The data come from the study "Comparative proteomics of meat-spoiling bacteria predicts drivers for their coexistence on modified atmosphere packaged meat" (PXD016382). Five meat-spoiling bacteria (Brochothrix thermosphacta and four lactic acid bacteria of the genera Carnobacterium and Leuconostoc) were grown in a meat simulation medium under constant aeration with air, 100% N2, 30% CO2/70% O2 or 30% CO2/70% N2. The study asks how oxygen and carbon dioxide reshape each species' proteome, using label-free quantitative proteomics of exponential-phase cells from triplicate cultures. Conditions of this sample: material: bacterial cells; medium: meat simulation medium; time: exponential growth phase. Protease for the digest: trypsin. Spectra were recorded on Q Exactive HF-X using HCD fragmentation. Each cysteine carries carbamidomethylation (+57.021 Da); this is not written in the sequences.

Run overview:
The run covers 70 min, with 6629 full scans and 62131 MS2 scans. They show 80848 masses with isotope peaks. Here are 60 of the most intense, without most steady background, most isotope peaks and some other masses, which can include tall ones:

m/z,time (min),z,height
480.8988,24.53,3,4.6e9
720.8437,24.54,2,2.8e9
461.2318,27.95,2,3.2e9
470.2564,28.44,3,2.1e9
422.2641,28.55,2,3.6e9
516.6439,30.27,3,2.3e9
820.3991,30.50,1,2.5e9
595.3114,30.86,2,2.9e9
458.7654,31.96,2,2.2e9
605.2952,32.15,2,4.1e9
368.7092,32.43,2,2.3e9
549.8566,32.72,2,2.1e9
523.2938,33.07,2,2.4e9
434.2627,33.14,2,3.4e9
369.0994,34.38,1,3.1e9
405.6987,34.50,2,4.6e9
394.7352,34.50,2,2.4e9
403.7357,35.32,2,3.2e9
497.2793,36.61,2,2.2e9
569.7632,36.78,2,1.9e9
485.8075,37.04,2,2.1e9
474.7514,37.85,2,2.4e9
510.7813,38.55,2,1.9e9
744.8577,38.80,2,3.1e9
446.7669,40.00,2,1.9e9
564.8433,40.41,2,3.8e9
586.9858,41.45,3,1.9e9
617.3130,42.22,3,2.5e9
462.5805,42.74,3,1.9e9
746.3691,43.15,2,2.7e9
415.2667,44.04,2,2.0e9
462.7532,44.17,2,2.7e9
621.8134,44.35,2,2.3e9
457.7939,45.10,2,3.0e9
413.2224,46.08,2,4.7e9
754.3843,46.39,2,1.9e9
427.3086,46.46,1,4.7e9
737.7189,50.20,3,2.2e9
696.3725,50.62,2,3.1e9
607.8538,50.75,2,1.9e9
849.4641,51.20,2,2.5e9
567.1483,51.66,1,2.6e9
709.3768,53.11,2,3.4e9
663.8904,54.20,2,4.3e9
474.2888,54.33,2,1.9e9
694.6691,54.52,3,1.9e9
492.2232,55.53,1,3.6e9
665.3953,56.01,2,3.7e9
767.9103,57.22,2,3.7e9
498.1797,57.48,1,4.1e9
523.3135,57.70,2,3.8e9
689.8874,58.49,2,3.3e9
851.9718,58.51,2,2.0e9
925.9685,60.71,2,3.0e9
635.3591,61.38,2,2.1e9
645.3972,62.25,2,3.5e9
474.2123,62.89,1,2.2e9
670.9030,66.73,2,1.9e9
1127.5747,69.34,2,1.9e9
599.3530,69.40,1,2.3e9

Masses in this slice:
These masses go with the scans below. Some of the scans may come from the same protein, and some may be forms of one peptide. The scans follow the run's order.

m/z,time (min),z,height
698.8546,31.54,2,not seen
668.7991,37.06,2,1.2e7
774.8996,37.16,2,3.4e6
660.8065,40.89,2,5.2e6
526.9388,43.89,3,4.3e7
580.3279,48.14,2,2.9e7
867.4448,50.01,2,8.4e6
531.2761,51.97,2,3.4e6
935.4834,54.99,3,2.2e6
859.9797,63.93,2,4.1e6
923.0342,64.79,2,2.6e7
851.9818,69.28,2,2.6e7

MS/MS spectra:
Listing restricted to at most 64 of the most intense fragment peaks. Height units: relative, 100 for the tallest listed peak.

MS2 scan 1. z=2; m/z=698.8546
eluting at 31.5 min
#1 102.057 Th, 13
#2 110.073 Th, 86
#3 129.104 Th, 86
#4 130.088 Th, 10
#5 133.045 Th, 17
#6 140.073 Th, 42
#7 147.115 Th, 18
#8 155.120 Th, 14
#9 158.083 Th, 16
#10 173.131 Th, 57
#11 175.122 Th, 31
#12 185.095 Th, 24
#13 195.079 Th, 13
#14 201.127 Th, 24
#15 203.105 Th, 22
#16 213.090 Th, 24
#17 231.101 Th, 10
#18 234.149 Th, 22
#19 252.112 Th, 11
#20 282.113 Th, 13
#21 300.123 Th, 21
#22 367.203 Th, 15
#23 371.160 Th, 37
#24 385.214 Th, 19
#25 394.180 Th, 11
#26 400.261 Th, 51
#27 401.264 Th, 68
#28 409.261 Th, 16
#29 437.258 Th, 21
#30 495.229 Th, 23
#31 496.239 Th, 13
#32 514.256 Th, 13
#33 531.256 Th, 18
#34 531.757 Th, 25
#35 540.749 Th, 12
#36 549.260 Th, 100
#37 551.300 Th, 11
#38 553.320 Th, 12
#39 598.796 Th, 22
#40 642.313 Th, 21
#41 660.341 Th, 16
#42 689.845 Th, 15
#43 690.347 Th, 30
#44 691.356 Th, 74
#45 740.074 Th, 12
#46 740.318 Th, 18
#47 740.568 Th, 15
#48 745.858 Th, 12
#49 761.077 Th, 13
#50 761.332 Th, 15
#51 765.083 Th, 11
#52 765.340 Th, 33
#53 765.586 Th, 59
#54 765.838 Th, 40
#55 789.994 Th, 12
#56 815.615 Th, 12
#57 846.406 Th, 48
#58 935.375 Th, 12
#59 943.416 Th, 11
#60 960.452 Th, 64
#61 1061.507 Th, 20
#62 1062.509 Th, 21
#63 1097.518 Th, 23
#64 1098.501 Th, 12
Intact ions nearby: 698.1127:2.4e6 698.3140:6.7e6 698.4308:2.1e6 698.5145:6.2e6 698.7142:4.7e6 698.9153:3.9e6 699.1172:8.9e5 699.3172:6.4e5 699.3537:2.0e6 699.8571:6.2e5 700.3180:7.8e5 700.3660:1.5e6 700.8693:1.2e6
Best match: LSVHNGEEQLDR, 99%
Protein: HPr kinase/phosphorylase (hprK, A0AAW9JVU7)
Explained peaks: y1 (175.122) | y5 (660.341) | y7 (846.406) | y8 (960.452) | y9 (1097.518) | y9++ (549.260) | y10++ (598.796) | y11++ (642.313) | b2 (201.127) | b4 (437.258) | b5 (551.300) | y9-NH3++ (540.749) | a2 (173.131) | a4 (409.261) | precursor-H2O++ (689.845) | precursor-NH3++ (690.347) | immonium E (102.057) | immonium H (110.073)

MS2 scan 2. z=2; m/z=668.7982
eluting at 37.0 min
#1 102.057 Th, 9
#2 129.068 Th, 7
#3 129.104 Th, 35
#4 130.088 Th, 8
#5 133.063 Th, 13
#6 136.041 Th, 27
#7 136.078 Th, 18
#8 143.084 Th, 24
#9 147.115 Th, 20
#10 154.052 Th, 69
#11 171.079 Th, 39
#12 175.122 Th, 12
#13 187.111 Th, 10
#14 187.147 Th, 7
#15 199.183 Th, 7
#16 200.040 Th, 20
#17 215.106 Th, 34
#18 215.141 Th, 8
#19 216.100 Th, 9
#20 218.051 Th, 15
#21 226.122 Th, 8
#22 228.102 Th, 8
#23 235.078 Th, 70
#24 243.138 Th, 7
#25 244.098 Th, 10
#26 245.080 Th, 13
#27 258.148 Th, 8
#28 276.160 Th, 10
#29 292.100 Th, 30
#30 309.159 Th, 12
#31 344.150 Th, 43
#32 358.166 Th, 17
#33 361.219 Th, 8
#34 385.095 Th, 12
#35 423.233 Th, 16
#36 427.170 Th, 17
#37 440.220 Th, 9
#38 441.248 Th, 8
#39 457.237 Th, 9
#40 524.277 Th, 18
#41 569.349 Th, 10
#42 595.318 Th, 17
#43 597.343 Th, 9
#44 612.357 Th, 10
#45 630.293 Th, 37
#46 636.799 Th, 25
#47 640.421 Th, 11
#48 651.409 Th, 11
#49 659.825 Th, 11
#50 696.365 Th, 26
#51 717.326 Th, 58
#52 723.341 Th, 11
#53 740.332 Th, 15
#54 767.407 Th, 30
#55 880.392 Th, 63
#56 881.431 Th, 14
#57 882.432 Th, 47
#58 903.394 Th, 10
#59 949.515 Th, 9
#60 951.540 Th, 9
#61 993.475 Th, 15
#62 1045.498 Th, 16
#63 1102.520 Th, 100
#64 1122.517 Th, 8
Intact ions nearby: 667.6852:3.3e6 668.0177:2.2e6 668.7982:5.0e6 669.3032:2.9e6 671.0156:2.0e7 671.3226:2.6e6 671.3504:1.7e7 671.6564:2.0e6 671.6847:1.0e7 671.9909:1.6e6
Best match: SM[+15.9949]GYDATATFEK, 99%
Protein: HPr kinase/phosphorylase (hprK, A0AAW9JVU7)
Explained peaks: y1 (147.115) | y2 (276.160) | y3 (423.233) | y4 (524.277) | y5 (595.318) | y6 (696.365) | y7 (767.407) | y8 (882.432) | y9 (1045.498) | y10 (1102.520) | b2 (235.078) | b3 (292.100) | y1-H2O (129.104) | y1-NH3 (130.088) | y2-H2O (258.148) | b2-CH4SO (171.079) | b3-CH4SO (228.102) | precursor-CH4SO++ (636.799) | immonium E (102.057) | immonium Y (136.078)
Probable co-eluting peptide: VDELYSPENDR (2+, m/z 668.81): y1 (175.122) | b2 (215.106) | b3 (344.150) | b4 (457.237) | y5 (630.293) | y6 (717.326) | y7 (880.392) | y8 (993.475) | y9 (1122.517)

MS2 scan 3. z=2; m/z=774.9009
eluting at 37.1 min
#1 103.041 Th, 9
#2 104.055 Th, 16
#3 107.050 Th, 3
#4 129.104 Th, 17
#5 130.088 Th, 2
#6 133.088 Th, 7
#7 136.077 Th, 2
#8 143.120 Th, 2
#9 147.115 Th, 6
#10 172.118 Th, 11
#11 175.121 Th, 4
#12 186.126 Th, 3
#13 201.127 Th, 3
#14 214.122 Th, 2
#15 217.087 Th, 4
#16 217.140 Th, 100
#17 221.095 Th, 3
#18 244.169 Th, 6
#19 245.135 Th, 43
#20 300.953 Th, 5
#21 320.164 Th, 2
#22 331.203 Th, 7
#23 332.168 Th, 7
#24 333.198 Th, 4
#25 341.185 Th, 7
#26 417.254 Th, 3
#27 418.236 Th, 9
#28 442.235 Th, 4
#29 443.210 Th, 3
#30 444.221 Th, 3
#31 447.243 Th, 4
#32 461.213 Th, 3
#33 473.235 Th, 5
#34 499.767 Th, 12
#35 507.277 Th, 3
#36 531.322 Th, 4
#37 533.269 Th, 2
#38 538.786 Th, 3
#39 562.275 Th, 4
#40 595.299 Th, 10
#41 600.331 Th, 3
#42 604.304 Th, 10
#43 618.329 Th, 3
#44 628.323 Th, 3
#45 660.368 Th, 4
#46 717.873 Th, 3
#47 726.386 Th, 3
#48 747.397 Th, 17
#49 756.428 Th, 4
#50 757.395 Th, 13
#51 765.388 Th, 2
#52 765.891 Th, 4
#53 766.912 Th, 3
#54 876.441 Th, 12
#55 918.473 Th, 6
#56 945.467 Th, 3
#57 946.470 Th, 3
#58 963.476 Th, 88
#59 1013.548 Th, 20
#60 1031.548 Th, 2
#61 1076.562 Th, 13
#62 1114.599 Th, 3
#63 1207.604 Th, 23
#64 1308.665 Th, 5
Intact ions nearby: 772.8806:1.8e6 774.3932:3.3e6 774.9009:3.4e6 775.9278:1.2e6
Best match: no confident match

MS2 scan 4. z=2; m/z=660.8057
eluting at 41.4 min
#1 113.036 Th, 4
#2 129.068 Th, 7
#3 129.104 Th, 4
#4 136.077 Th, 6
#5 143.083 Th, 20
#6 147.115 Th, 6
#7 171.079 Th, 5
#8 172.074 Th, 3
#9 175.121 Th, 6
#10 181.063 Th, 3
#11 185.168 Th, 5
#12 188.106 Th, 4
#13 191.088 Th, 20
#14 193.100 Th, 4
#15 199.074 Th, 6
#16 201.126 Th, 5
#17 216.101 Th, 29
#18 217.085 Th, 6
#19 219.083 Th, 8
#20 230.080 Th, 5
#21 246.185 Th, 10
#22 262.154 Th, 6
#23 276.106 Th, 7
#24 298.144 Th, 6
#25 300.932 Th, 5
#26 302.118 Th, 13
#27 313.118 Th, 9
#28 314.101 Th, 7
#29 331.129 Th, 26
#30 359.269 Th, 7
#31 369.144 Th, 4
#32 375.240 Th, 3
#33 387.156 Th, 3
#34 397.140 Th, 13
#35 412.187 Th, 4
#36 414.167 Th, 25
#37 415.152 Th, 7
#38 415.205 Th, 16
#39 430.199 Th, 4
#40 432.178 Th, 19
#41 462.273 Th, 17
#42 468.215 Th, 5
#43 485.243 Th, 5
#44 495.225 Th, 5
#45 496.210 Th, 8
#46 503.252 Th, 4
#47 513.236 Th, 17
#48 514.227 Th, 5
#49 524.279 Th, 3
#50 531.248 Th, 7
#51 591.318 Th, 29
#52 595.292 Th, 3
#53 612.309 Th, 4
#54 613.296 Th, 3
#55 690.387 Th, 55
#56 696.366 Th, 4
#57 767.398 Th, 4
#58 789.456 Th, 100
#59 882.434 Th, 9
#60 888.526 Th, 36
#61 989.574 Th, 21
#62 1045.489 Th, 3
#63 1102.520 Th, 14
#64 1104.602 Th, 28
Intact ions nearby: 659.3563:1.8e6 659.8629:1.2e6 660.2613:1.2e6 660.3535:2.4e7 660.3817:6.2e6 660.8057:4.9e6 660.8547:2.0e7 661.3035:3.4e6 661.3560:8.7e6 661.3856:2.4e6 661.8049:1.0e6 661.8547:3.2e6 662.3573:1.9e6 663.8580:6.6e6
Against scan 2, the neutral mass is about 15.98 Da lighter. The peaks in common include that scan's y1, y4, y6, y7, y8, y9 and y10.
Best match: SMGYDATATFEK, 90%
Protein: HPr kinase/phosphorylase (hprK, A0AAW9JVU7)
Explained peaks: y1 (147.115) | y4 (524.279) | y6 (696.366) | y7 (767.398) | y8 (882.434) | y9 (1045.489) | y10 (1102.520) | b2 (219.083) | b3 (276.106) | y1-H2O (129.104) | a2 (191.088) | immonium Y (136.077)
Probable co-eluting peptide: TNDTVVVESISR (2+, m/z 660.35): y1 (175.121) | b2 (216.101) | y2 (262.154) | b3 (331.129) | y3 (375.240) | b4 (432.178) | y4 (462.273) | b5 (531.248) | y5 (591.318) | y6 (690.387) | y7 (789.456) | y8 (888.526) | y9 (989.574) | y10 (1104.602)

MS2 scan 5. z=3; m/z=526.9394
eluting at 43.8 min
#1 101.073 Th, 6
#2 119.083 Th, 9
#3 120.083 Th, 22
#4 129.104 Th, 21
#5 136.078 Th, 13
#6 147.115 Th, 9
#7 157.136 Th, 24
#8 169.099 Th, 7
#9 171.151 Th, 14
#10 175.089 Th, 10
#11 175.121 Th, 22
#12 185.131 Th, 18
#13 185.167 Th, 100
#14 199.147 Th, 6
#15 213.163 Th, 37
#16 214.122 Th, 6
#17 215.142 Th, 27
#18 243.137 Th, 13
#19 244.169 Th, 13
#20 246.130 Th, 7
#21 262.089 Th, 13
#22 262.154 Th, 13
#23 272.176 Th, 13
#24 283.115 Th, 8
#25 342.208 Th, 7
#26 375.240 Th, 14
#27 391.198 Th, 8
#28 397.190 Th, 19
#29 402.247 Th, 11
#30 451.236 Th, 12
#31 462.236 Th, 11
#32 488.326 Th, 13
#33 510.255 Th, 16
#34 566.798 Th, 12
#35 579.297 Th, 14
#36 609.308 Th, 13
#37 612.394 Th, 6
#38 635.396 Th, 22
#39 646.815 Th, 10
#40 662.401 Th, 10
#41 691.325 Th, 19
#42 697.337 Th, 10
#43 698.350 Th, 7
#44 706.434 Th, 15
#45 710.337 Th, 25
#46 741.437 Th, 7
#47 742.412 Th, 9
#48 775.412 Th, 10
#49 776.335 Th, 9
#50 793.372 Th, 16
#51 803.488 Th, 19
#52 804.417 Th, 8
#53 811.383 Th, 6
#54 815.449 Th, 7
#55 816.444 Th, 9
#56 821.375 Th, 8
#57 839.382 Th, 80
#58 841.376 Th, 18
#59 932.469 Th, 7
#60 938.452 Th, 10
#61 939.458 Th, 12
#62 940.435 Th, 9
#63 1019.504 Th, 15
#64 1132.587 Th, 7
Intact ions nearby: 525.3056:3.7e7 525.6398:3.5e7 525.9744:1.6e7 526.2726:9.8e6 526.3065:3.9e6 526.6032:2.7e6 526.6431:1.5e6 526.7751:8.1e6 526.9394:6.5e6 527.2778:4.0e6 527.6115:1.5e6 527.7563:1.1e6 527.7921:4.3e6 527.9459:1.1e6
Best match: M[+15.9949]CRPNTPAFILSR, 98%
Protein: HPr kinase/phosphorylase (hprK, A0AAW9JVU7)
Explained peaks: y1 (175.121) | y2 (262.154) | y3 (375.240) | y4 (488.326) | y5 (635.396) | y6 (706.434) | y7 (803.488) | y7++ (402.247) | b6 (776.335) | immonium F (120.083)
Probable co-eluting peptide: LATCLSQLYHESR (3+, m/z 526.60): b2 (185.131) | y3 (391.198) | y5 (691.325) | y7 (932.469) | y8 (1019.504) | y9 (1132.587)

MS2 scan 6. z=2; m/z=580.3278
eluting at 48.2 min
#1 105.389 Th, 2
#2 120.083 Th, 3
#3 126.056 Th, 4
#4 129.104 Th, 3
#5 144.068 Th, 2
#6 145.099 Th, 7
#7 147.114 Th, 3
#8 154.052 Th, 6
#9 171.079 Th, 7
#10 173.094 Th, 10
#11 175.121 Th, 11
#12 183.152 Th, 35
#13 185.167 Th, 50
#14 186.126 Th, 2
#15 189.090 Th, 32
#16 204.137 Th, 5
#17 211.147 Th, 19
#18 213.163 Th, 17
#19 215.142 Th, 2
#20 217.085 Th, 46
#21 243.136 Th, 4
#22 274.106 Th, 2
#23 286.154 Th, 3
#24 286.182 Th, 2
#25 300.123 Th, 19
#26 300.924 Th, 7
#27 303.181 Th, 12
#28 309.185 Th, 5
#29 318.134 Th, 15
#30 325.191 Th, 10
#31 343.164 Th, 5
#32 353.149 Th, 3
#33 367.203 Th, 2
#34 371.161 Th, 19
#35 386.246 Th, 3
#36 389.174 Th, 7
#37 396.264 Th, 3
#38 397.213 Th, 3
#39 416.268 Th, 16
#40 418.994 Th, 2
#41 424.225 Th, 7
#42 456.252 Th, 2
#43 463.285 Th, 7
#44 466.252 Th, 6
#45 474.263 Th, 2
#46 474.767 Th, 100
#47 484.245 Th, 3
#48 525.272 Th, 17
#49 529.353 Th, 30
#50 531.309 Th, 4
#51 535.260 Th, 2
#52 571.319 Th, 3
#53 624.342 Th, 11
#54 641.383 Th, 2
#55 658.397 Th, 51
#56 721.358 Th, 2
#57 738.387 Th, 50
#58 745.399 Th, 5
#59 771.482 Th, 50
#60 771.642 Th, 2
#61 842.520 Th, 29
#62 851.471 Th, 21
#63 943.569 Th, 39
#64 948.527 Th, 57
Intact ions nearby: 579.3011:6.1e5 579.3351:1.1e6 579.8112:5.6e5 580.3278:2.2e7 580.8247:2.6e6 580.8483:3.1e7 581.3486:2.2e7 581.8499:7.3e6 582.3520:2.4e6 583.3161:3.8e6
Best match: SETALELIQR, 99%
Protein: HPr kinase/phosphorylase (hprK, A0AAW9JVU7)
Explained peaks: y1 (175.121) | y2 (303.181) | y3 (416.268) | y4 (529.353) | y5 (658.397) | y6 (771.482) | y6++ (386.246) | y7 (842.520) | y8 (943.569) | b2 (217.085) | b3 (318.134) | b4 (389.174) | y2-NH3 (286.154) | y8-H2O++ (463.285) | b3-H2O (300.123) | b4-H2O (371.161) | b5-H2O (484.245) | a2 (189.090) | precursor-H2O++ (571.319) | internal TA-CO (145.099) | internal TA (173.094) | internal LE-CO (215.142) | internal LE (243.136) | internal TAL (286.182)
Probable co-eluting peptide: VLPLNVTGYGK (2+, m/z 580.85): y1 (147.114) | y2 (204.137) | b2 (213.163) | y3 (367.203) | y4 (424.225) | y5 (525.272) | y6 (624.342) | y7 (738.387) | y8 (851.471) | y9 (948.527)

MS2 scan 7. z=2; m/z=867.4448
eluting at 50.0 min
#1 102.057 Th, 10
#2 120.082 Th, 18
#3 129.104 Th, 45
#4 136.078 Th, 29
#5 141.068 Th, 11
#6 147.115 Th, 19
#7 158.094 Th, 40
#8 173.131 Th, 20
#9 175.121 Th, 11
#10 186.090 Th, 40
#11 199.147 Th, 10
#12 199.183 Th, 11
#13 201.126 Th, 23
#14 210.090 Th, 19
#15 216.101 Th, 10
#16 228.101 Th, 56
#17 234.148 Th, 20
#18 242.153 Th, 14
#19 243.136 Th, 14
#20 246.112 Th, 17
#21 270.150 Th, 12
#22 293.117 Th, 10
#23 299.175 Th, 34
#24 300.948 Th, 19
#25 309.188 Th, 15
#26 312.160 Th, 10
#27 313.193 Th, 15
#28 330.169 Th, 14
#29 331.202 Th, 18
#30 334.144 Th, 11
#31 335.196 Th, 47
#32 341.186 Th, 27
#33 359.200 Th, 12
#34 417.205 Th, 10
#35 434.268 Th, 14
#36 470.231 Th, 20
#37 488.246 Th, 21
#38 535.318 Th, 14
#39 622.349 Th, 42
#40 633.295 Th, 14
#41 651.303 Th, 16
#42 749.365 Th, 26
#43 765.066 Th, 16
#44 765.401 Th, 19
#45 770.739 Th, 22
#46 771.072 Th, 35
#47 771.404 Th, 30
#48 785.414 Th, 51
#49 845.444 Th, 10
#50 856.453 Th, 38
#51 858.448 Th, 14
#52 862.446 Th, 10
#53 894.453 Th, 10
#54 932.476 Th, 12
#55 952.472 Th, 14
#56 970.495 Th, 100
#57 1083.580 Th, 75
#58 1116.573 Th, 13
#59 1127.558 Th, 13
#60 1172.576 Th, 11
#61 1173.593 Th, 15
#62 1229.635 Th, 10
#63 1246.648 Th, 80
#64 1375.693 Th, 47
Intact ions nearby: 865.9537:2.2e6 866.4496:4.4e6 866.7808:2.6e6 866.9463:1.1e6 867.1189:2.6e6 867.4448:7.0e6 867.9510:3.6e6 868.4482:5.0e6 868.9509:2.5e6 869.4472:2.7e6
Best match: ASSLEYLNAYSTVTSK, 99%
Protein: Exonuclease domain-containing protein (RAK27_09475, A0AAW9JTM4)
Explained peaks: y1 (147.115) | y2 (234.148) | y3 (335.196) | y4 (434.268) | y5 (535.318) | y6 (622.349) | y7 (785.414) | y8 (856.453) | y9 (970.495) | y10 (1083.580) | y11 (1246.648) | y12 (1375.693) | b3 (246.112) | b4 (359.200) | b5 (488.246) | b6 (651.303) | y1-H2O (129.104) | b2-H2O (141.068) | b3-H2O (228.101) | b4-H2O (341.186) | b5-H2O (470.231) | b6-H2O (633.295) | a4 (331.202) | precursor-H2O++ (858.448) | internal NA-CO (158.094) | internal SL-CO (173.131) | internal NA (186.090) | internal SL (201.126) | internal LE (243.136) | internal EY (293.117) | internal LNA (299.175) | internal SLE-H2O (312.160) | internal SLE (330.169) | internal SSLE (417.205) | immonium E (102.057) | immonium Y (136.078)

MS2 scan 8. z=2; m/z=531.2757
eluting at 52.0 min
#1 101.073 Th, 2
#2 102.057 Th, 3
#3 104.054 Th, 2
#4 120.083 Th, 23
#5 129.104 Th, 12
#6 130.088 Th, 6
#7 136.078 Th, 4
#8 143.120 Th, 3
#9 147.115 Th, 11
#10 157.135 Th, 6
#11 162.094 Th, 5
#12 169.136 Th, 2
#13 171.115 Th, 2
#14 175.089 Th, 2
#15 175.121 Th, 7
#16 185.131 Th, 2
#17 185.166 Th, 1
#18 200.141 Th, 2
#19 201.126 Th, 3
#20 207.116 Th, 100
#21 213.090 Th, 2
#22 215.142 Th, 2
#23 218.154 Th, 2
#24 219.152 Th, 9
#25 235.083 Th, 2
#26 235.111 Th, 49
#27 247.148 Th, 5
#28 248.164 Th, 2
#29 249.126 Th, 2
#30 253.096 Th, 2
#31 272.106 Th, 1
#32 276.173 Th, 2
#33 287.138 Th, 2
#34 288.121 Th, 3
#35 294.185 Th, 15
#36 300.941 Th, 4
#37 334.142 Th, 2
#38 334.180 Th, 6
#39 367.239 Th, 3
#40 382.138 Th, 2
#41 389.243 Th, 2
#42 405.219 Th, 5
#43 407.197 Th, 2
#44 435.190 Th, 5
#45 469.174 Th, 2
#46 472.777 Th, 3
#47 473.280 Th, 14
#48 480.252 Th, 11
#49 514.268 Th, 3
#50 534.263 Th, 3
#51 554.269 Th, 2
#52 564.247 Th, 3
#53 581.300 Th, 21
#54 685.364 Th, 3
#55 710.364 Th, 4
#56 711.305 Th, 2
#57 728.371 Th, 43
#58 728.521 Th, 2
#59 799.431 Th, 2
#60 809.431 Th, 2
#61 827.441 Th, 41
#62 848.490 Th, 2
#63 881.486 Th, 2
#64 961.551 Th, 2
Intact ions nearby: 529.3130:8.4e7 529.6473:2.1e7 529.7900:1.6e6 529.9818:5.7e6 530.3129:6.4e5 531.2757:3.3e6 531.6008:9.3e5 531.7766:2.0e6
Best match: SFVFTGEFK, 99%
Protein: Exonuclease domain-containing protein (RAK27_09475, A0AAW9JTM4)
Explained peaks: y1 (147.115) | y2 (294.185) | y4 (480.252) | y5 (581.300) | y6 (728.371) | y7 (827.441) | b2 (235.111) | b3 (334.180) | y1-H2O (129.104) | y1-NH3 (130.088) | y2-H2O (276.173) | y3-H2O (405.219) | y6-H2O (710.364) | y7-H2O (809.431) | a2 (207.116) | internal FV-CO (219.152) | internal FV (247.148) | internal FT (249.126) | internal TGE (288.121) | internal GEF (334.142) | internal FTGE (435.190) | immonium E (102.057) | immonium F (120.083)
Probable co-eluting peptide: DHESLEPVEYFVK (3+, m/z 531.27): b2 (253.096) | b3 (382.138) | b4 (469.174) | y5 (685.364) | b6 (711.305) | y7 (881.486)

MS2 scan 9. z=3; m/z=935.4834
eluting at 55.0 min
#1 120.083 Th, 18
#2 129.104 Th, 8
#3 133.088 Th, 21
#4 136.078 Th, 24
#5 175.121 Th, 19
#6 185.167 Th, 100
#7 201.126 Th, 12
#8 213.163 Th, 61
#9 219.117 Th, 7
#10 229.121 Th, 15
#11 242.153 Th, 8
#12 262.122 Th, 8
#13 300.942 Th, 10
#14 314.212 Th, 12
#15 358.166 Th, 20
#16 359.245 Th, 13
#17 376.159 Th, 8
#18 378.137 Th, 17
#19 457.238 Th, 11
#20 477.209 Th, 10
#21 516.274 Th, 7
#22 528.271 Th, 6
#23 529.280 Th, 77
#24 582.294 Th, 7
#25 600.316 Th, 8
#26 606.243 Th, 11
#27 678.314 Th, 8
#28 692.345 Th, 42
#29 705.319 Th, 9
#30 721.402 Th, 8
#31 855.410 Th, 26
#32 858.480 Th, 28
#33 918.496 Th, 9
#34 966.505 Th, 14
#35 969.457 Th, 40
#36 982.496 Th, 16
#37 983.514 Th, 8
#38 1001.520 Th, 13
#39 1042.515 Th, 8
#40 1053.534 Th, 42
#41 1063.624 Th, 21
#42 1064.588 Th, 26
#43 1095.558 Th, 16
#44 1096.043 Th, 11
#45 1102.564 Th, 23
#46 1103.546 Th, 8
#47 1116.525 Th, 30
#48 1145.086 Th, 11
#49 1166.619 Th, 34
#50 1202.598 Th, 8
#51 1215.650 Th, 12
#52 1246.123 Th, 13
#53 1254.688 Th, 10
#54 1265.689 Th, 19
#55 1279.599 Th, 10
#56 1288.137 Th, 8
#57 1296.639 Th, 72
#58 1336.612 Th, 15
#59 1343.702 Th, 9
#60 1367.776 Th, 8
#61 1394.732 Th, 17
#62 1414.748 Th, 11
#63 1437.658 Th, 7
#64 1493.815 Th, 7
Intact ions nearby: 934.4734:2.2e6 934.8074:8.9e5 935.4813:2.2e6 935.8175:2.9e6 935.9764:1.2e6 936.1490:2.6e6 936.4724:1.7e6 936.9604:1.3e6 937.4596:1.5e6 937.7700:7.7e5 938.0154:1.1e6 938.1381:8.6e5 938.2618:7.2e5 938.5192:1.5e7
Best match: IVTSDVSRPGLELTGYFNYYPQER, 99%
Protein: HPr kinase/phosphorylase (hprK, A0AAW9JVU7)
Explained peaks: y1 (175.121) | y4 (529.280) | y5 (692.345) | y6 (855.410) | y7 (969.457) | y8 (1116.525) | y9 (1279.599) | y10 (1336.612) | y11 (1437.658) | y18++ (1095.558) | y19++ (1145.086) | y20++ (1202.598) | y21++ (1246.123) | y22++ (1296.639) | b2 (213.163) | b3 (314.212) | b5 (516.274) | b8 (858.480) | b12 (1254.688) | b13 (1367.776) | b17++ (918.496) | y22-NH3++ (1288.137) | b18-H2O++ (966.505) | a2 (185.167) | internal VT (201.126) | internal FN (262.122) | immonium F (120.083) | immonium Y (136.078)

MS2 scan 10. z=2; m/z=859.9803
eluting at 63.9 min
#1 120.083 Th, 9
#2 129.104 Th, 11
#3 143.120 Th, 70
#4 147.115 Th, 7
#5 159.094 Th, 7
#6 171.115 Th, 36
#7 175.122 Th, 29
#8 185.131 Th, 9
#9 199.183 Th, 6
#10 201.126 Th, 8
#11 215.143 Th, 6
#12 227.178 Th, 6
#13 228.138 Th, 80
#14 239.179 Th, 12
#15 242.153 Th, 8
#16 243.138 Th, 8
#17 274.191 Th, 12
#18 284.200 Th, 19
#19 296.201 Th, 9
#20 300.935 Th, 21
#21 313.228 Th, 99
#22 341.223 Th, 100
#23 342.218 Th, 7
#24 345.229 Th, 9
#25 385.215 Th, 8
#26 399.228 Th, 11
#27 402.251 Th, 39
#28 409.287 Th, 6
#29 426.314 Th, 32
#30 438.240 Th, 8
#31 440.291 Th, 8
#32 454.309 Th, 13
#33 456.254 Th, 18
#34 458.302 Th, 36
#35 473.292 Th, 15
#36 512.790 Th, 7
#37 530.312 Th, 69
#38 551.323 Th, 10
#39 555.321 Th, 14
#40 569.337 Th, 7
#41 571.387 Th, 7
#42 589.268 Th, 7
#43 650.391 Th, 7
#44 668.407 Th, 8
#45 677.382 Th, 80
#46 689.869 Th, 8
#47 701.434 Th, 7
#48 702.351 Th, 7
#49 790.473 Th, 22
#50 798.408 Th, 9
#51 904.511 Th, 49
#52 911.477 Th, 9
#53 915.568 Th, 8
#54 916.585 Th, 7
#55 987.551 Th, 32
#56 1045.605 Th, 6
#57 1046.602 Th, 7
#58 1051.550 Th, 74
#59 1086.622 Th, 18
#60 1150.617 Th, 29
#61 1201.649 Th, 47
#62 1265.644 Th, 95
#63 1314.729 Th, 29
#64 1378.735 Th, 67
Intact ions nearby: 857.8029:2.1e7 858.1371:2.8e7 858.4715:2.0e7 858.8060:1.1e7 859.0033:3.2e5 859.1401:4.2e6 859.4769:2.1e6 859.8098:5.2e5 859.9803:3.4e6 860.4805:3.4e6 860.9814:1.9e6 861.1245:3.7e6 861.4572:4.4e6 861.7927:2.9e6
Best match: GIGIIDVM[+15.9949]NLFGAGAVR, 99%
Protein: HPr kinase/phosphorylase (hprK, A0AAW9JVU7)
Explained peaks: y1 (175.122) | y2 (274.191) | y3 (345.229) | y4 (402.251) | y5 (473.292) | y6 (530.312) | y7 (677.382) | y8 (790.473) | y9 (904.511) | y10 (1051.550) | y11 (1150.617) | y12 (1265.644) | y13 (1378.735) | y13++ (689.869) | b2 (171.115) | b3 (228.138) | b4 (341.223) | b5 (454.309) | b6 (569.337) | b7 (668.407) | y10-CH4SO (987.551) | y11-CH4SO (1086.622) | y12-CH4SO (1201.649) | y13-CH4SO (1314.729) | b6-H2O (551.323) | b7-H2O (650.391) | b9-H2O (911.477) | a2 (143.120) | a4 (313.228) | a5 (426.314) | internal II-CO (199.183) | internal II (227.178) | internal IGI (284.200) | internal GIID (399.228) | immonium F (120.083)

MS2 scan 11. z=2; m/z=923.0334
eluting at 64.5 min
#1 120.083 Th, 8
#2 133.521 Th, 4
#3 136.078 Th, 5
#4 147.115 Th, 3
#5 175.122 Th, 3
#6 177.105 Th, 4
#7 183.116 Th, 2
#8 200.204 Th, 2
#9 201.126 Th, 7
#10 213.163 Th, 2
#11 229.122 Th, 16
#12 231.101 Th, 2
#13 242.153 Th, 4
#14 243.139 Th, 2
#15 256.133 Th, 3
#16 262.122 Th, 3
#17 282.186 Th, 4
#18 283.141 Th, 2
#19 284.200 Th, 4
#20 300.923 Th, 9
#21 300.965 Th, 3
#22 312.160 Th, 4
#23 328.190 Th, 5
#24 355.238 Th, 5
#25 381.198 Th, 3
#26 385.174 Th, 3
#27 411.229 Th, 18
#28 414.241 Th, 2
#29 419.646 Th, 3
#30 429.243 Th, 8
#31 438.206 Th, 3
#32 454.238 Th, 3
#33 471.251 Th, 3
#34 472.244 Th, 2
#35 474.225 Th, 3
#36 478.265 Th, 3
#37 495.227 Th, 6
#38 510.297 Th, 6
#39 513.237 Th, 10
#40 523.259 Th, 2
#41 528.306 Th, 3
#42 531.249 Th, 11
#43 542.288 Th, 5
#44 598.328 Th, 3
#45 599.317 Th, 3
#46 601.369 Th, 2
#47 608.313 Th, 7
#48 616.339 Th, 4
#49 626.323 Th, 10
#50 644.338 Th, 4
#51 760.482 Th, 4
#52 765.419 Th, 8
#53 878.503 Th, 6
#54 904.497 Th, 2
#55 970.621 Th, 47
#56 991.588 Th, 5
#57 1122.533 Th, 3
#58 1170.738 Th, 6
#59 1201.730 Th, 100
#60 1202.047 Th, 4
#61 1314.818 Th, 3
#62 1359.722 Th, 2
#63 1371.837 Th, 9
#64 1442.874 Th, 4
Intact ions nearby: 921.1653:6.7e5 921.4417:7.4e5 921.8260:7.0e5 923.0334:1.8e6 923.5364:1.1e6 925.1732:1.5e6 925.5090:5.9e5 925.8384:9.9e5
Best match: ATTEAGIPLLLSSLTTTR, 99%
Protein: HPr kinase/phosphorylase (hprK, A0AAW9JVU7)
Explained peaks: y1 (175.122) | y4 (478.265) | y7 (765.419) | y8 (878.503) | y9 (991.588) | y11 (1201.730) | y11++ (601.369) | y12 (1314.818) | y13 (1371.837) | y14 (1442.874) | b5 (474.225) | b6 (531.249) | b7 (644.338) | b3-H2O (256.133) | b4-H2O (385.174) | b6-H2O (513.237) | b7-H2O (626.323) | a7 (616.339) | internal LS-H2O (183.116) | internal LS (201.126) | internal TE (231.101) | internal AGI (242.153)

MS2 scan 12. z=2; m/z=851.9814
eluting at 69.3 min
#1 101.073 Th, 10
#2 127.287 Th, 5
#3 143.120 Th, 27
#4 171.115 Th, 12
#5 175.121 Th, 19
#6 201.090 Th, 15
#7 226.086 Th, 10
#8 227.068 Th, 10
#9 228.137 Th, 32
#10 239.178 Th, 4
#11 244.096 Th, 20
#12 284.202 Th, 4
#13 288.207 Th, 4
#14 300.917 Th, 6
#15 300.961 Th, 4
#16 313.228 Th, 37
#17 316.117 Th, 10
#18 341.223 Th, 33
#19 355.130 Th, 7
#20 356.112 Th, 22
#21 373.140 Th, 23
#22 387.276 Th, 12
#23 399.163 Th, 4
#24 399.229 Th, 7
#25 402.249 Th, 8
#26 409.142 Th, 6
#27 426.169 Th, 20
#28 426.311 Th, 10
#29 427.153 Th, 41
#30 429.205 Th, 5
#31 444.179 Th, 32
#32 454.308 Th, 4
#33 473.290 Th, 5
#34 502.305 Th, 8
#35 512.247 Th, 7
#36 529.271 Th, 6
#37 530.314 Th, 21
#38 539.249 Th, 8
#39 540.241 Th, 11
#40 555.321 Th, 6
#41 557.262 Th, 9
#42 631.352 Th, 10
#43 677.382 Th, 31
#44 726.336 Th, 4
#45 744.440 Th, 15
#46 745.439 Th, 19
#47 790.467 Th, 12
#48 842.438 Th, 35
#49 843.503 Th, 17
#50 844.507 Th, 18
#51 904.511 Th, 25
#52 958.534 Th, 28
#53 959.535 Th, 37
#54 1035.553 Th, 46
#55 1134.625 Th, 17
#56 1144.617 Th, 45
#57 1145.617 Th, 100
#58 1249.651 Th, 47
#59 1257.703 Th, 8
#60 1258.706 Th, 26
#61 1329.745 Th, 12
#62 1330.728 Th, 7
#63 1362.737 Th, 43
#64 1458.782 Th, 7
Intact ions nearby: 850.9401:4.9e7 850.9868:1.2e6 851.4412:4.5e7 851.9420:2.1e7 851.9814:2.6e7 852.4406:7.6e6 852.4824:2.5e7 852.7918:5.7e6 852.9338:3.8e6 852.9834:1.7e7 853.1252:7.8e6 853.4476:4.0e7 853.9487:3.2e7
Against scan 10, the neutral mass is about 16.00 Da lighter. The peaks in common include scan 10's b5, y1, y4, y5, y6, y7, y8 and y9. Moved by the same mass: scan 10's y10 to 1035.553, y11 to 1134.625, y12 to 1249.651, y13 to 1362.737.
Best match: GIGIIDVMNLFGAGAVR, 99%
Protein: HPr kinase/phosphorylase (hprK, A0AAW9JVU7)
Explained peaks: y1 (175.121) | y4 (402.249) | y5 (473.290) | y6 (530.314) | y7 (677.382) | y8 (790.467) | y9 (904.511) | y10 (1035.553) | y11 (1134.625) | y12 (1249.651) | y13 (1362.737) | b2 (171.115) | b3 (228.137) | b4 (341.223) | b5 (454.308) | a2 (143.120) | a4 (313.228) | a5 (426.311) | internal IGI (284.202) | internal GIID (399.229)
Probable co-eluting peptide: QDEAIWDVLEDVIR (2+, m/z 850.94): b2 (244.096) | y2 (288.207) | b3 (373.140) | y3 (387.276) | b4 (444.179) | y4 (502.305) | b5 (557.262) | y5 (631.352) | y6 (744.440) | y7 (843.503) | y8 (958.534) | y9 (1144.617) | y10 (1257.703)

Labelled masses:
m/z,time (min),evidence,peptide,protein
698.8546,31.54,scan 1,LSVHNGEEQLDR,hprK
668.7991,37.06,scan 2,SM[+15.9949]GYDATATFEK,hprK
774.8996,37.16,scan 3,unassigned,-
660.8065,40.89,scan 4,SMGYDATATFEK,hprK
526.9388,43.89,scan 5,M[+15.9949]CRPNTPAFILSR,hprK
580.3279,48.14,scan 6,SETALELIQR,hprK
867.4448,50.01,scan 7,ASSLEYLNAYSTVTSK,Exonuclease domain-containing protein (A0AAW9JTM4)
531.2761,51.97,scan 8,SFVFTGEFK,Exonuclease domain-containing protein (A0AAW9JTM4)
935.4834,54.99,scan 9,IVTSDVSRPGLELTGYFNYYPQER,hprK
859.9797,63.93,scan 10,GIGIIDVM[+15.9949]NLFGAGAVR,hprK
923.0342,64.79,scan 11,ATTEAGIPLLLSSLTTTR,hprK
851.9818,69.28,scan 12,GIGIIDVMNLFGAGAVR,hprK

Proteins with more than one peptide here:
- Scans 1, 2, 4, 5, 6, 9, 10, 11 and 12: 7 peptides of HPr kinase/phosphorylase (hprK, A0AAW9JVU7). These scans cover residues 16-27, 29-52, 79-91, 102-119, 161-170, 206-222 and 287-298 of its 312 residues.
- Scans 7 and 8: 2 peptides of Exonuclease domain-containing protein (RAK27_09475, A0AAW9JTM4). These scans cover residues 178-193 and 240-248 of its 320 residues.